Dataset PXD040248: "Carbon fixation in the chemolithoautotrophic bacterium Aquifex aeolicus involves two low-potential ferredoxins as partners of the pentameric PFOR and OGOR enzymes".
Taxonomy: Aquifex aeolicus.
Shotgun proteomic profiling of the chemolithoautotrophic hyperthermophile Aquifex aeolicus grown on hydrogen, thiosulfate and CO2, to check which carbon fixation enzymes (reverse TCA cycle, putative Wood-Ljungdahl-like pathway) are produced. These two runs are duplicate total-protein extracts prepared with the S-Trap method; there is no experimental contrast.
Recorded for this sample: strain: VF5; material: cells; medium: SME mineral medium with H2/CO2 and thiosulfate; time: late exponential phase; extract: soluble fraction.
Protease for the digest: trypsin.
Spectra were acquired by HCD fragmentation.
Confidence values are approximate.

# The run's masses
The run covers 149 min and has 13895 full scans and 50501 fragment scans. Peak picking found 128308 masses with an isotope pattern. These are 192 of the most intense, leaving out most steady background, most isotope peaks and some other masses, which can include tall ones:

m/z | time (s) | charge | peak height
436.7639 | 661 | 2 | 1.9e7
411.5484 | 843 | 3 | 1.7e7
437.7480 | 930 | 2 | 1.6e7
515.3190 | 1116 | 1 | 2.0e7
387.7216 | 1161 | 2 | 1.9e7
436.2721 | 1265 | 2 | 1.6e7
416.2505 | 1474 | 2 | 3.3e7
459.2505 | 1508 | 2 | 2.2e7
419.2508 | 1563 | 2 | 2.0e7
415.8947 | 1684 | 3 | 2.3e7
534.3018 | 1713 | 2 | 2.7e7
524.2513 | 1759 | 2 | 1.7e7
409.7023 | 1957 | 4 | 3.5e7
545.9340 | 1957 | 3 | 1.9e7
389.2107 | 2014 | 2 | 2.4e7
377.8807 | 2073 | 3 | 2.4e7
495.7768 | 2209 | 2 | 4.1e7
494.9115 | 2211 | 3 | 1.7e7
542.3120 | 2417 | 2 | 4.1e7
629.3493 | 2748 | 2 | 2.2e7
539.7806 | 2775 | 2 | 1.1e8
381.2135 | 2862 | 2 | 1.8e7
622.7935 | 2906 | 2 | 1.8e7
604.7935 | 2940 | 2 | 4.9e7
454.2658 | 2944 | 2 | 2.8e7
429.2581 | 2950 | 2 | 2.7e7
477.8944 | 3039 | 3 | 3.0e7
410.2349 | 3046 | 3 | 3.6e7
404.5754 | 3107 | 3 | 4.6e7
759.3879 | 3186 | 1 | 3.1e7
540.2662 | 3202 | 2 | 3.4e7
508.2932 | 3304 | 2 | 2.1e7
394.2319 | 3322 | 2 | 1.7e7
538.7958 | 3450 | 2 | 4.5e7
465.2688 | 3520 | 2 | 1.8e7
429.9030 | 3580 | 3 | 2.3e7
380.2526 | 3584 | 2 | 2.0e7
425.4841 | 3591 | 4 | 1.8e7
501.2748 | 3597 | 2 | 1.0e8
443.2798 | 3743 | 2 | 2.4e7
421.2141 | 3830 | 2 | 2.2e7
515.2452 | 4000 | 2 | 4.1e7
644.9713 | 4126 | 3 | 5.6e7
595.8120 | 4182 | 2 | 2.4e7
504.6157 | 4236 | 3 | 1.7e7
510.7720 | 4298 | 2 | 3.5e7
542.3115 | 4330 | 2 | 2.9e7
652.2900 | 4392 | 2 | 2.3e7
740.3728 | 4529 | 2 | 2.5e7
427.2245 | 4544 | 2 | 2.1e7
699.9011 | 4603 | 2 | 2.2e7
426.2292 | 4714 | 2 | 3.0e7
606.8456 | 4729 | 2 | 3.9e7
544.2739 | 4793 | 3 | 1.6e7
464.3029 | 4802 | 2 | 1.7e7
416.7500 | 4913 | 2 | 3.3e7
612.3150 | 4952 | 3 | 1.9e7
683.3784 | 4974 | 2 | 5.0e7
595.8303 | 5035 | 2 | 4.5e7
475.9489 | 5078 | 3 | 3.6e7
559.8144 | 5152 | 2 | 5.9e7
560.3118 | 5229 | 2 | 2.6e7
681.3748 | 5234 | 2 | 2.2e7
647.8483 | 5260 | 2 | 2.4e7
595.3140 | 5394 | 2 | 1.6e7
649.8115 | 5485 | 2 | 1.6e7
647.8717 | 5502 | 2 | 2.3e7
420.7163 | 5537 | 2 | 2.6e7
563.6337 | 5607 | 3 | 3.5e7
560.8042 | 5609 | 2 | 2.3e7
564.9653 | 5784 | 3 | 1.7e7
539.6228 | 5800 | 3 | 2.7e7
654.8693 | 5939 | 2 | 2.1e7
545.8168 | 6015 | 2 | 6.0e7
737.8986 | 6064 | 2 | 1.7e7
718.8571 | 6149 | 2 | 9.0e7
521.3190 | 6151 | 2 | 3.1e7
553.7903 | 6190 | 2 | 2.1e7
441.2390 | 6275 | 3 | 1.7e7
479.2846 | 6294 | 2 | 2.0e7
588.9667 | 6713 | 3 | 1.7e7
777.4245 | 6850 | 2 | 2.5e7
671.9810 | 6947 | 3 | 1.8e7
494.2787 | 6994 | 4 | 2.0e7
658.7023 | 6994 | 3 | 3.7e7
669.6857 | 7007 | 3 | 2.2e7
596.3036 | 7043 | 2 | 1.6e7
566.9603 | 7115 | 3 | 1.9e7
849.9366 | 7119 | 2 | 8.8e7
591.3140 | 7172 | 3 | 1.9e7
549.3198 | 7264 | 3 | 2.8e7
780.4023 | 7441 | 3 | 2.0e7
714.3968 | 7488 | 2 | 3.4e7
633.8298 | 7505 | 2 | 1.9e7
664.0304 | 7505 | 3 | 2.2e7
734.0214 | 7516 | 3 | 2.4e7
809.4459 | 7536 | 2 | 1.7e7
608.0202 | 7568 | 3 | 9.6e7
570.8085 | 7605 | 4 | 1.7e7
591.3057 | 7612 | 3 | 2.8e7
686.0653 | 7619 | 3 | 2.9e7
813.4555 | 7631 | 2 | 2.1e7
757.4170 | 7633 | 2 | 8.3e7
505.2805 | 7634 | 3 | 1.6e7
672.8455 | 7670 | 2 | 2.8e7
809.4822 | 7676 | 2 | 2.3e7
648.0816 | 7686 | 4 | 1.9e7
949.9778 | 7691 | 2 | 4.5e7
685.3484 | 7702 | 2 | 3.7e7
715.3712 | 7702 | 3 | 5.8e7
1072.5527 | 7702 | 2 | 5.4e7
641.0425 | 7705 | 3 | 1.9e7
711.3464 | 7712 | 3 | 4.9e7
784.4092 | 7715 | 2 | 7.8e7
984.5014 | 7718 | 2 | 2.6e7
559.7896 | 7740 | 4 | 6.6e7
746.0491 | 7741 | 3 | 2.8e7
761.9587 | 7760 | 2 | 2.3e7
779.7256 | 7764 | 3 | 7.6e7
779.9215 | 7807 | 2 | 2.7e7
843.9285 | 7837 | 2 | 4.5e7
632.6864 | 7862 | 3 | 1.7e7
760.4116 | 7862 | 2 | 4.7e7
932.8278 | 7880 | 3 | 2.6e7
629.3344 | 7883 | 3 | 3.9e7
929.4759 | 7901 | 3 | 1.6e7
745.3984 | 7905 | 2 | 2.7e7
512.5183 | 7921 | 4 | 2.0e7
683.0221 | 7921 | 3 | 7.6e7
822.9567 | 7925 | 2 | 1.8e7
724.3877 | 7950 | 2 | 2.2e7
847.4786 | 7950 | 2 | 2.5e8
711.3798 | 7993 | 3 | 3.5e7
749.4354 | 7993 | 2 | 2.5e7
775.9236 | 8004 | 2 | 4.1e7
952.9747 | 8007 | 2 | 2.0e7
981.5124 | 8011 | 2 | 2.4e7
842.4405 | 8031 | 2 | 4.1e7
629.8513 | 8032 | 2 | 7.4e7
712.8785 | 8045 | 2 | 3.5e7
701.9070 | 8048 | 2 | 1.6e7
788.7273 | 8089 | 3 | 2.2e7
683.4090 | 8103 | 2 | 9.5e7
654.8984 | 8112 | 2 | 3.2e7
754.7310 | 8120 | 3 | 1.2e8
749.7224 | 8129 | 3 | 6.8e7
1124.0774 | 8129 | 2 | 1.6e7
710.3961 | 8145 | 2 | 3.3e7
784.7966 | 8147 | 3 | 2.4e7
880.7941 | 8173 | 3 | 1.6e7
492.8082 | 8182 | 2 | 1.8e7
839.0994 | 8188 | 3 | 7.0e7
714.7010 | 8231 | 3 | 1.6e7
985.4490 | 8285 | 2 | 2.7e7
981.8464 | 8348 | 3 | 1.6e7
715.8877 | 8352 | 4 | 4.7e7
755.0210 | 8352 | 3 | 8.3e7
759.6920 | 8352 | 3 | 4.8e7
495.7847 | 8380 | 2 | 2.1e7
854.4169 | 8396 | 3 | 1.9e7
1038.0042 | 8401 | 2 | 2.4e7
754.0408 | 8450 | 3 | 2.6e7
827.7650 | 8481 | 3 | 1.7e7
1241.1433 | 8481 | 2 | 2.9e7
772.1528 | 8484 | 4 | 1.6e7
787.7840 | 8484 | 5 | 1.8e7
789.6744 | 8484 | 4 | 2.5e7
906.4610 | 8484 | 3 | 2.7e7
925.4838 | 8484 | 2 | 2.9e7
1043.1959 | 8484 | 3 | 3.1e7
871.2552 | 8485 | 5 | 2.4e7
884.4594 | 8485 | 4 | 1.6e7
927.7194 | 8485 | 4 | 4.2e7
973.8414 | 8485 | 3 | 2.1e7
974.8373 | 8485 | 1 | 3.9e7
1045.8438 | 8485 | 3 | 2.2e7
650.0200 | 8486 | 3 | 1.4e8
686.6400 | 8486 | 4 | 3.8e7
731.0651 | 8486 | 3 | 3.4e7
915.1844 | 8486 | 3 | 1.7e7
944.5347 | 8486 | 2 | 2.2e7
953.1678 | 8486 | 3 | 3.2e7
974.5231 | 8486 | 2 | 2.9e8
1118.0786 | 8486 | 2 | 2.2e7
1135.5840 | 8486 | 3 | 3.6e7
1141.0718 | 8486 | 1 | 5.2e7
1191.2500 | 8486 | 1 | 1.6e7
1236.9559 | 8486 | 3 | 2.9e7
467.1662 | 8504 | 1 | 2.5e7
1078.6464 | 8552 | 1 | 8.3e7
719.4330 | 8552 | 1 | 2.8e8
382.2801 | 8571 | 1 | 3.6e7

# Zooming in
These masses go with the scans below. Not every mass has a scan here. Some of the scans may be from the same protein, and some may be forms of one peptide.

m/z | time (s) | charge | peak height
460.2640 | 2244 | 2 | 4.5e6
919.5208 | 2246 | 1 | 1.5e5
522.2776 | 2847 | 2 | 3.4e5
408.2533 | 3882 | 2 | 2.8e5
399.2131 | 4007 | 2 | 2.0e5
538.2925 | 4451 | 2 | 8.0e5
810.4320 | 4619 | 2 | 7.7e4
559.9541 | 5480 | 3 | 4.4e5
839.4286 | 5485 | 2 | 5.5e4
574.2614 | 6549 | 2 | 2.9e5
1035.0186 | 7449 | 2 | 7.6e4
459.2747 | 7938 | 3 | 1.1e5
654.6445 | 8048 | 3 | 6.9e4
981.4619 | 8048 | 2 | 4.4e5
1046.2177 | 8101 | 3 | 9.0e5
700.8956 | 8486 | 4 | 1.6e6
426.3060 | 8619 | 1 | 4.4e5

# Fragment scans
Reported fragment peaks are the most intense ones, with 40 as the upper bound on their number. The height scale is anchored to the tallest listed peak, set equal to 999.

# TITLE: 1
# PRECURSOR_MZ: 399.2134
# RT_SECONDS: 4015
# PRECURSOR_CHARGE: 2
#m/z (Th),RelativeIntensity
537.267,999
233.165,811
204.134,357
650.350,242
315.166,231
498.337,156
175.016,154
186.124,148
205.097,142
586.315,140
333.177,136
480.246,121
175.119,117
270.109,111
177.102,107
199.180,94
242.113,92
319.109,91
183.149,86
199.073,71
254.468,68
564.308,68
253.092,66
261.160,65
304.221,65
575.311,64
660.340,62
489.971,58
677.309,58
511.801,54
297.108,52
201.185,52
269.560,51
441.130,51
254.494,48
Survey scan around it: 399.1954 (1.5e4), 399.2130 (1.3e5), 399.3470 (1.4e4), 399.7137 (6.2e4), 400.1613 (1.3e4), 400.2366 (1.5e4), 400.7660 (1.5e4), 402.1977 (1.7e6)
Rank 1: FIGFEGK
Posterior probability: 0.99
Protein: Uncharacterized protein (aq_121, O66521)
Fragment matches: 177.102: int(GF-CO) | 186.124: y2-H2O | 204.134: y2 | 205.097: int(GF) | 233.165: a2 | 261.160: b2 | 315.166: y3-H2O | 333.177: y3 | 480.246: y4 | 537.267: y5 | 650.350: y6

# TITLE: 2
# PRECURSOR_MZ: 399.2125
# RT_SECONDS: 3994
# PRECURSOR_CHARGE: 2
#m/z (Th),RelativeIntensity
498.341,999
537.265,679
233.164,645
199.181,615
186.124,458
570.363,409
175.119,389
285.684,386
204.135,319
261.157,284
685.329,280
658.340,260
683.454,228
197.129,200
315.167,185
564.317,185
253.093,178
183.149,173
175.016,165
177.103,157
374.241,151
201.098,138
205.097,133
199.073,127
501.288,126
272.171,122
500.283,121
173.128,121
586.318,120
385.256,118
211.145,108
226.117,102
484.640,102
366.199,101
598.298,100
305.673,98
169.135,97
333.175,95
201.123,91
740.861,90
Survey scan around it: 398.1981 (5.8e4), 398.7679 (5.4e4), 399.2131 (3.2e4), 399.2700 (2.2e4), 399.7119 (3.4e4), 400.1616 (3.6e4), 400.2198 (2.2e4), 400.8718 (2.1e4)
Same precursor as scan 1 and at about the same time. Shared peaks include scan 1's b2, y2, y3 and y5.
Rank 1: FIGFEGK
Posterior probability: 0.85
Other possibilities: something else (confidence 0.15)
Protein: Uncharacterized protein (aq_121, O66521)
Fragment matches: 186.124: y2-H2O | 204.135: y2 | 233.164: a2 | 261.157: b2 | 315.167: y3-H2O | 333.175: y3 | 537.265: y5

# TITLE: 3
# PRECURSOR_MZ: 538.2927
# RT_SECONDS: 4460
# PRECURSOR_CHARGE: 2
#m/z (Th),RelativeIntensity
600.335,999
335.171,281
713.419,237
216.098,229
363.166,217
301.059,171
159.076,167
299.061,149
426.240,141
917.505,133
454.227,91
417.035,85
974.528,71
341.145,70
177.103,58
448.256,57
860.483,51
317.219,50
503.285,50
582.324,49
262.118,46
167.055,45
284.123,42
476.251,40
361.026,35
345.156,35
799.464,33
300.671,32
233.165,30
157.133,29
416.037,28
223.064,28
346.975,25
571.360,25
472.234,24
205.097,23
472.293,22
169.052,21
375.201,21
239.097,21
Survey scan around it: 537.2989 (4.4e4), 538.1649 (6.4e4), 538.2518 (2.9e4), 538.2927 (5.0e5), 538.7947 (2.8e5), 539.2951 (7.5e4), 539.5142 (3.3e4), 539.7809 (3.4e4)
Rank 1: TGGFIPGEGIK
Posterior probability: 0.99
Protein: Uncharacterized protein (aq_121, O66521)
Fragment matches: 159.076: b2 | 177.103: int(GF-CO) | 205.097: int(GF) | 216.098: b3 | 262.118: int(GGF) | 284.123: int(PGE) | 300.671: y6^2 | 317.219: y3 | 335.171: a4 | 341.145: int(PGEG) | 345.156: b4-H2O | 363.166: b4 | 375.201: int(GGFI) | 448.256: a5 | 454.227: int(PGEGI) | 476.251: b5 | 503.285: y5 | 582.324: y6-H2O | 600.335: y6 | 713.419: y7 | 860.483: y8 | 917.505: y9 | 974.528: y10

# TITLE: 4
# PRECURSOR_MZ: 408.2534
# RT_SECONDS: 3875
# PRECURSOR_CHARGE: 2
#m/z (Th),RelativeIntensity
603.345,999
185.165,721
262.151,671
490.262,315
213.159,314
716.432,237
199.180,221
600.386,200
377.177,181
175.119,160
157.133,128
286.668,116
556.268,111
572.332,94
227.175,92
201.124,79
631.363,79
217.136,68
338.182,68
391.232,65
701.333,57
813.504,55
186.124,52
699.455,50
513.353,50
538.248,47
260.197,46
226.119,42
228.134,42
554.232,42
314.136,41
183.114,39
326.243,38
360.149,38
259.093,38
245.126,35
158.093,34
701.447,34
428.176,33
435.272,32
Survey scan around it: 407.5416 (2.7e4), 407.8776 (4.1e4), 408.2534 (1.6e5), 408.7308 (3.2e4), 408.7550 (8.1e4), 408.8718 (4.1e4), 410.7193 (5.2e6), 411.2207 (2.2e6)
Rank 1: VLLIDSR
Posterior probability: 0.99
Protein: Uncharacterized protein (aq_121, O66521)
Fragment matches: 158.093: y1-NH3 | 175.119: y1 | 185.165: a2 | 199.180: int(LL-CO) | 213.159: b2 | 227.175: int(LL) | 245.126: y2-NH3 | 262.151: y2 | 326.243: b3 | 360.149: y3-NH3 | 377.177: y3 | 490.262: y4 | 603.345: y5 | 716.432: y6

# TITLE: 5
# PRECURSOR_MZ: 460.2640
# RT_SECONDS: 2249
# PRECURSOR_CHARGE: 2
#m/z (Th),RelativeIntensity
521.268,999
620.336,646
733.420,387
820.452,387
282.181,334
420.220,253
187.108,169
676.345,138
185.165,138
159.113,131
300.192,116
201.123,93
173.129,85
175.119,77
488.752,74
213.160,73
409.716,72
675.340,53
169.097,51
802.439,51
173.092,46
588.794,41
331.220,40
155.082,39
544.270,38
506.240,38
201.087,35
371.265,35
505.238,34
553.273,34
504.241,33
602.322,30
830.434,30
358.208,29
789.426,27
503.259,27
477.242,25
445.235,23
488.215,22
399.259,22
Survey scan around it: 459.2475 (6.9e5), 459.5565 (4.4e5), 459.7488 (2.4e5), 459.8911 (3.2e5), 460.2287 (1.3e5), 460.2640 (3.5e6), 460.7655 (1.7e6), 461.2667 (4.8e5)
Rank 1: VSLVTGSTR
Posterior probability: 0.99
Protein: 3-oxoacyl-[acyl-carrier-protein] reductase FabG (fabG, O67610)
Fragment matches: 159.113: a2 | 169.097: b2-H2O | 173.129: int(SL-CO) | 175.119: y1 | 185.165: int(LV-CO) | 187.108: b2 | 201.123: int(SL) | 213.160: int(LV) | 282.181: b3-H2O | 300.192: b3 | 358.208: y7-H2O^2 | 371.265: a4 | 399.259: b4 | 420.220: y4 | 503.259: y5-H2O | 504.241: y5-NH3 | 521.268: y5 | 602.322: y6-H2O | 620.336: y6 | 733.420: y7 | 802.439: y8-H2O | 820.452: y8

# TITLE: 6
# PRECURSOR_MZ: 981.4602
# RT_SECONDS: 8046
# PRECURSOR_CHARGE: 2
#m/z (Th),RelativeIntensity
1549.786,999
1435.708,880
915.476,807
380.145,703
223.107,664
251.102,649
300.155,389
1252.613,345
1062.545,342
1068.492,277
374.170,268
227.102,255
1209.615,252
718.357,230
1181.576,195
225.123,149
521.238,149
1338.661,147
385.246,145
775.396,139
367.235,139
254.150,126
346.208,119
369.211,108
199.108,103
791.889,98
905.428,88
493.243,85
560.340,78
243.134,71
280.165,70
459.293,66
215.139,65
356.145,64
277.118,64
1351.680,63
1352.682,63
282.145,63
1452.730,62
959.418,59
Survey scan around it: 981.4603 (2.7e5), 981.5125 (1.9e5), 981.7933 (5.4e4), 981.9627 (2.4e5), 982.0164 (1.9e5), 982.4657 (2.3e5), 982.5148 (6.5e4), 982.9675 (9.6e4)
Rank 1: SYEFPEFFPEETIAQK
Posterior probability: 0.99
Protein: Uncharacterized protein (aq_121, O66521)
Fragment matches: 199.108: int(PE-CO) | 215.139: int(TI) | 223.107: a2 | 227.102: int(PE) | 251.102: b2 | 277.118: int(EF) | 346.208: y3 | 356.145: int(PEE) | 374.170: int(EFP) | 380.145: b3 | 459.293: y4 | 521.238: int(FPEF) | 560.340: y5 | 718.357: y12^2 | 791.889: y13^2 | 915.476: y8 | 1062.545: y9 | 1209.615: y10 | 1338.661: y11 | 1435.708: y12

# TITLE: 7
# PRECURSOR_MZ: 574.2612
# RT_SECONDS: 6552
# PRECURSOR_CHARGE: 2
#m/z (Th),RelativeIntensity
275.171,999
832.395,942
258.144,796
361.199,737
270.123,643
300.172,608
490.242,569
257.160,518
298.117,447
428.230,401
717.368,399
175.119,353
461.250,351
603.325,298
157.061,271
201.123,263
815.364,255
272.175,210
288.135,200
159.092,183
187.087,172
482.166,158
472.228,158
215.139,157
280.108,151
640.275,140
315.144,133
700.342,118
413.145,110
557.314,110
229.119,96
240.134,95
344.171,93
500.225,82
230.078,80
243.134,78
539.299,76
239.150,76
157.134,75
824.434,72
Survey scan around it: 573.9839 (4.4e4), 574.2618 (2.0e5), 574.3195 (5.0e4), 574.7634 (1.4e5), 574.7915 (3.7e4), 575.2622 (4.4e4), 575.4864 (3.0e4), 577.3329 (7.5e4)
Rank 1: EWDNLEWR
Posterior probability: 0.99
Protein: Uncharacterized protein (aq_121, O66521)
Fragment matches: 159.092: W immonium | 175.119: y1 | 215.139: int(LE-CO) | 230.078: int(DN) | 243.134: int(LE) | 288.135: a2 | 298.117: b2-H2O | 344.171: y2-NH3 | 361.199: y2 | 413.145: b3-H2O | 472.228: y3-H2O | 490.242: y3 | 603.325: y4 | 640.275: b5-H2O | 700.342: y5-NH3 | 717.368: y5 | 815.364: y6-NH3 | 832.395: y6

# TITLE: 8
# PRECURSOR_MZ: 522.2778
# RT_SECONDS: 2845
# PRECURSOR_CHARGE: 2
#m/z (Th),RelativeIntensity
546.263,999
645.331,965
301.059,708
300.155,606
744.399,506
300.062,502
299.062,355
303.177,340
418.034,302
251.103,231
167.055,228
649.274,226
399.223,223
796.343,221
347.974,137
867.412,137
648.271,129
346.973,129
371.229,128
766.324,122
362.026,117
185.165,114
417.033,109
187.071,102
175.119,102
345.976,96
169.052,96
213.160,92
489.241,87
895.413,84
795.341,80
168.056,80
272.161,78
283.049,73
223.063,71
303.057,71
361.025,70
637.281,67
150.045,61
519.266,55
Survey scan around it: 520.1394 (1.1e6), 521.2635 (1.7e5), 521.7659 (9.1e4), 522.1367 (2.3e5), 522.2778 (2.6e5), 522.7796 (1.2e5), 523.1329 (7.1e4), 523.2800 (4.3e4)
Rank 1: ADIVVGADGAR
Posterior probability: 0.99
Protein: Uncharacterized protein (aq_121, O66521)
Fragment matches: 175.119: y1 | 185.165: int(IV-CO) | 187.071: b2 | 213.160: int(IV) | 272.161: a3 | 300.155: b3 | 303.177: y3 | 371.229: a4 | 399.223: b4 | 489.241: y5 | 546.263: y6 | 645.331: y7 | 744.399: y8

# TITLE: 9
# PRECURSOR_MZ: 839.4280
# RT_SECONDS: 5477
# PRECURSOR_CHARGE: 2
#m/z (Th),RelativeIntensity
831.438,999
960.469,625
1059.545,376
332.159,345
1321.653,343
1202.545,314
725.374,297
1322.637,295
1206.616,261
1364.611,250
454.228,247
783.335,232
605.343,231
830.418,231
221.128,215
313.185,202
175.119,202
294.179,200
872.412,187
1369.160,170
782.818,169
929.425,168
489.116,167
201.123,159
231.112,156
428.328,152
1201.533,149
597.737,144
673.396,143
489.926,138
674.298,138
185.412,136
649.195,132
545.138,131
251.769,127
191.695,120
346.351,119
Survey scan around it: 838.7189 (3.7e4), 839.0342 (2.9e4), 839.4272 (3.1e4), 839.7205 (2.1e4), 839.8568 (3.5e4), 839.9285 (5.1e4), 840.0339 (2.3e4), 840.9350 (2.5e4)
Rank 1: EVKDFVEPEPIYGR
Posterior probability: 0.99
Protein: Uncharacterized protein (aq_121, O66521)
Fragment matches: 175.119: y1 | 201.123: a2 | 454.228: b4-H2O | 605.343: y5 | 725.374: y12^2 | 830.418: precursor-H2O^2 | 831.438: y7 | 960.469: y8 | 1059.545: y9 | 1206.616: y10 | 1321.653: y11

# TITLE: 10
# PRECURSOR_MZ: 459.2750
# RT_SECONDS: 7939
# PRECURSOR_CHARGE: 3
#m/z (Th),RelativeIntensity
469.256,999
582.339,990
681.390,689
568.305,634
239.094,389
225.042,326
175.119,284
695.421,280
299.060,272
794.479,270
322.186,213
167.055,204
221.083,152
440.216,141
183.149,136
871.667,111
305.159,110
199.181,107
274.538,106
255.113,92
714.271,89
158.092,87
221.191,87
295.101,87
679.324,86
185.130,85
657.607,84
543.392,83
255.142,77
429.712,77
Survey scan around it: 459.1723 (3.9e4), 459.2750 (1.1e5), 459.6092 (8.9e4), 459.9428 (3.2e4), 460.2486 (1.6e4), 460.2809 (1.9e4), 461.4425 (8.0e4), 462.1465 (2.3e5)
Rank 1: KPLNDLLIFFR
Posterior probability: 0.99
Protein: Uncharacterized protein (aq_121, O66521)
Fragment matches: 158.092: y1-NH3 | 175.119: y1 | 305.159: y2-NH3 | 322.186: y2 | 440.216: int(PLND) | 469.256: y3 | 568.305: b5 | 582.339: y4 | 681.390: b6 | 695.421: y5 | 794.479: b7

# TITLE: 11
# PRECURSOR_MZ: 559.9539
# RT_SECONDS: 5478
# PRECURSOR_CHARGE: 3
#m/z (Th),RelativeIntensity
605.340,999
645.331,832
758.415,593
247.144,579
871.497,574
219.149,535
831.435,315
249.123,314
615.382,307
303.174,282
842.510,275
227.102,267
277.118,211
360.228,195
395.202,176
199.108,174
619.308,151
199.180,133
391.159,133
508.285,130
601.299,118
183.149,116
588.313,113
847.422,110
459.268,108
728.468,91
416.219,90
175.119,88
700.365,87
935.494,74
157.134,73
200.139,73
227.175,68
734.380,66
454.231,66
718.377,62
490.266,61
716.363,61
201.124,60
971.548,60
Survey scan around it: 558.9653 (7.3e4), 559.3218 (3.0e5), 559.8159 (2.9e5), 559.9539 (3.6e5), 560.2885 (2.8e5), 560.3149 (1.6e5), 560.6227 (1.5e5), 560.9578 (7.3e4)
The same neutral mass as scan 9, in a different charge state and at about the same time. The peaks in common include that scan's y1, y5 and y7.
Rank 1: EVKDFVEPEPIYGR
Posterior probability: 0.99
Protein: Uncharacterized protein (aq_121, O66521)
Fragment matches: 175.119: y1 | 201.124: a2 | 303.174: y5^2 | 395.202: y3 | 416.219: y7^2 | 454.231: b4-H2O | 490.266: int(VKDF) | 508.285: y4 | 588.313: y5-NH3 | 601.299: b5-H2O | 605.340: y5 | 619.308: b5 | 700.365: b6-H2O | 718.377: b6 | 734.380: y6 | 831.435: y7 | 847.422: b7
Further peaks fit a co-eluting peptide: FVILGEGQVR/2 at m/z 559.32, with 247.144: b2 | 360.228: b3 | 459.268: y4 | 645.331: y6 | 758.415: y7 | 871.497: y8

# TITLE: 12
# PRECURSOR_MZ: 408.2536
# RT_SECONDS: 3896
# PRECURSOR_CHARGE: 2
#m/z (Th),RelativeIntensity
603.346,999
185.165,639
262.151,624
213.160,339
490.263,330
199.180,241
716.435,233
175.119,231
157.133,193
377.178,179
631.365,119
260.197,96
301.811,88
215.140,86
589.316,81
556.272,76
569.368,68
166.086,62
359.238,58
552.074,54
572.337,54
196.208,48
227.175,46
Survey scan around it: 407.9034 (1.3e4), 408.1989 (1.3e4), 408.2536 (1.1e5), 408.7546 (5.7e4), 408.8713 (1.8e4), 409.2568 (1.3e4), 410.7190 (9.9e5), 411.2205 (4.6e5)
Same precursor as scan 4 and at about the same time. The peaks in common include scan 4's b2, y1, y2, y3, y4, y5 and y6.
Rank 1: VLLIDSR
Posterior probability: 0.99
Protein: Uncharacterized protein (aq_121, O66521)
Fragment matches: 175.119: y1 | 185.165: a2 | 199.180: int(LL-CO) | 213.160: b2 | 227.175: int(LL) | 262.151: y2 | 377.178: y3 | 490.263: y4 | 603.346: y5 | 716.435: y6

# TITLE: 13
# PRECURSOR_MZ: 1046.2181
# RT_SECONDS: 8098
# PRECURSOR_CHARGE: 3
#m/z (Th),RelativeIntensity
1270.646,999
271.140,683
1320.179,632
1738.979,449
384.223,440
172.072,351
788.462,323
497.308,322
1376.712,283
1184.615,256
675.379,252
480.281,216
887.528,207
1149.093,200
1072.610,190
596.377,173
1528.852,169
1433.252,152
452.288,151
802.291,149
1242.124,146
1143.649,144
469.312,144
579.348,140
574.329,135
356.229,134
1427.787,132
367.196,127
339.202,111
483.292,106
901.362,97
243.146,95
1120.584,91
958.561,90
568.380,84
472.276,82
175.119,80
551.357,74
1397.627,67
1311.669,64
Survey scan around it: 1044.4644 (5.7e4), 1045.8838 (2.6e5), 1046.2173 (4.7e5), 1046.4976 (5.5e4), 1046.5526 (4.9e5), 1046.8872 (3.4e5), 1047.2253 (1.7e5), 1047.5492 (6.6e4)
Rank 1: GNVLLVGDAGGFC(+57.02)HPITGGGIANAVITGSIAAR via the M+1 peak
Posterior probability: 0.98
Protein: Uncharacterized protein (aq_121, O66521)
Fragment matches: 172.072: b2 | 175.119: y1 | 243.146: a3 | 271.140: b3 | 356.229: a4 | 367.196: b4-NH3 | 384.223: b4 | 469.312: a5 | 480.281: b5-NH3 | 497.308: b5 | 568.380: a6 | 574.329: y6 | 579.348: b6-NH3 | 596.377: b6 | 675.379: y7 | 788.462: y8 | 887.528: y9 | 958.561: y10 | 1072.610: y11 | 1120.584: y23^2 | 1143.649: y12 | 1149.093: y24^2 | 1184.615: y25^2 | 1242.124: y26^2 | 1270.646: y27^2 | 1311.669: y28-NH3^2 | 1320.179: y28^2 | 1376.712: y29^2 | 1427.787: y16 | 1433.252: y30^2 | 1528.852: y17 | 1738.979: y19

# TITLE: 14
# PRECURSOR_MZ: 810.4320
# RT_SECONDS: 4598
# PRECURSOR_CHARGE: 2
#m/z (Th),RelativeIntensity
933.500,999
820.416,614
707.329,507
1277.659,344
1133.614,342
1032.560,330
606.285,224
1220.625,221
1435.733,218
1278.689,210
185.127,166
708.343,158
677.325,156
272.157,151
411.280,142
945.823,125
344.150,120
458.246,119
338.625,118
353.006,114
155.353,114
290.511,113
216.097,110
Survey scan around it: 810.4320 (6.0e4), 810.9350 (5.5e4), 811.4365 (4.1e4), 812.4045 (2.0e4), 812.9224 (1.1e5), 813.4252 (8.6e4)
Rank 1: LASAGSTVIITGTSGER
Posterior probability: 0.99
Protein: 3-oxoacyl-[acyl-carrier-protein] reductase FabG (fabG, O67610)
Fragment matches: 185.127: b2 | 216.097: int(SAG) | 272.157: b3 | 344.150: y3-NH3 | 458.246: y9-H2O^2 | 606.285: y6 | 707.329: y7 | 820.416: y8 | 933.500: y9 | 1032.560: y10 | 1133.614: y11 | 1220.625: y12 | 1277.659: y13 | 1435.733: y15

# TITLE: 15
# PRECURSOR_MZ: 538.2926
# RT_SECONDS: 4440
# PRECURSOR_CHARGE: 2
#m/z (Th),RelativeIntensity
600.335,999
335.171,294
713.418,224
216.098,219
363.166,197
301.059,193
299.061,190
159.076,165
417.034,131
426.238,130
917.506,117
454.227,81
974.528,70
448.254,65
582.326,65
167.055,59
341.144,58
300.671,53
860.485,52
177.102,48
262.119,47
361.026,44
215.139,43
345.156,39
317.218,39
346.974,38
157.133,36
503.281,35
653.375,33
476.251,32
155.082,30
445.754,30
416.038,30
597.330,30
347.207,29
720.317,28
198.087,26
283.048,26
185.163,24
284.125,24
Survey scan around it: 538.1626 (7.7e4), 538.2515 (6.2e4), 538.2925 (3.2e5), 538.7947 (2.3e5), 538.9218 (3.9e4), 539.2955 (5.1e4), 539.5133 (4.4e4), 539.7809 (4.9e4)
The same precursor as scan 3 and at about the same time. Shared peaks include scan 3's y3, y5, y6, y6^2, y7, y8, y9 and y10.
Rank 1: TGGFIPGEGIK
Posterior probability: 0.99
Protein: Uncharacterized protein (aq_121, O66521)
Fragment matches: 155.082: int(PG) | 159.076: b2 | 198.087: b3-H2O | 216.098: b3 | 262.119: int(GGF) | 284.125: int(PGE) | 300.671: y6^2 | 317.218: y3 | 335.171: a4 | 341.144: int(PGEG) | 345.156: b4-H2O | 363.166: b4 | 448.254: a5 | 454.227: int(PGEGI) | 476.251: b5 | 503.281: y5 | 582.326: y6-H2O | 600.335: y6 | 713.418: y7 | 860.485: y8 | 917.506: y9 | 974.528: y10

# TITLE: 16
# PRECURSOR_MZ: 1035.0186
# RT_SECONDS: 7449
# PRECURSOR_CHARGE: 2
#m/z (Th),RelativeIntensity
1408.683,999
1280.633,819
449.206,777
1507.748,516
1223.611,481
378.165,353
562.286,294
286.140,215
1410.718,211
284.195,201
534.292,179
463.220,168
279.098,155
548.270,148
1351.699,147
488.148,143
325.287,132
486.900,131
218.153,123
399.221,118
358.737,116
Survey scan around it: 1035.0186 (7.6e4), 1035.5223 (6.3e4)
Rank 1: YDVAIVGAGPGGSTC(+57.02)AYVLAK
Posterior probability: 0.90
Protein: Uncharacterized protein (aq_121, O66521)
Fragment matches: 218.153: y2 | 279.098: b2 | 284.195: int(VAI) | 286.140: int(DVA) | 378.165: b3 | 449.206: b4 | 534.292: a5 | 562.286: b5 | 1223.611: y12 | 1280.633: y13 | 1408.683: y15 | 1507.748: y16

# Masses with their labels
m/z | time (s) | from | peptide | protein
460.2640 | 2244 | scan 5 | VSLVTGSTR | fabG
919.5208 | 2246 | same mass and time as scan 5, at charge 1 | VSLVTGSTR | fabG
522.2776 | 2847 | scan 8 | ADIVVGADGAR | Uncharacterized protein (O66521)
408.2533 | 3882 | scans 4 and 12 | VLLIDSR | Uncharacterized protein (O66521)
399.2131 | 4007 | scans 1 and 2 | FIGFEGK | Uncharacterized protein (O66521)
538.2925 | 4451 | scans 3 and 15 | TGGFIPGEGIK | Uncharacterized protein (O66521)
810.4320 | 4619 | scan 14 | LASAGSTVIITGTSGER | fabG
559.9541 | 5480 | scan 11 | EVKDFVEPEPIYGR | Uncharacterized protein (O66521)
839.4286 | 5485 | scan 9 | EVKDFVEPEPIYGR | Uncharacterized protein (O66521)
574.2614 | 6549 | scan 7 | EWDNLEWR | Uncharacterized protein (O66521)
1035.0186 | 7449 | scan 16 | YDVAIVGAGPGGSTC(+57.02)AYVLAK | Uncharacterized protein (O66521)
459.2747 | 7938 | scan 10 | KPLNDLLIFFR | Uncharacterized protein (O66521)
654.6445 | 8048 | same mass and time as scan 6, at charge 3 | SYEFPEFFPEETIAQK | Uncharacterized protein (O66521)
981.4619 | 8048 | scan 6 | SYEFPEFFPEETIAQK | Uncharacterized protein (O66521)
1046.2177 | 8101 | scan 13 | GNVLLVGDAGGFC(+57.02)HPITGGGIANAVITGSIAAR via the M+1 peak | Uncharacterized protein (O66521)
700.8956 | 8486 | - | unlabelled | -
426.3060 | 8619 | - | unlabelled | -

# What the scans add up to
- Scans 1, 2, 3, 4, 6, 7, 8, 9, 10, 11, 12, 13, 15 and 16: 10 peptides of Uncharacterized protein (aq_121, O66521). These scans cover residues 3-23, 28-34, 52-67, 116-122, 139-149, 175-185, 226-250, 255-287 and 322-329 of its 342 residues.
- Scans 5 and 14: 2 peptides of 3-oxoacyl-[acyl-carrier-protein] reductase FabG (fabG, O67610). These scans cover residues 9-17 and 27-43 of its 248 residues.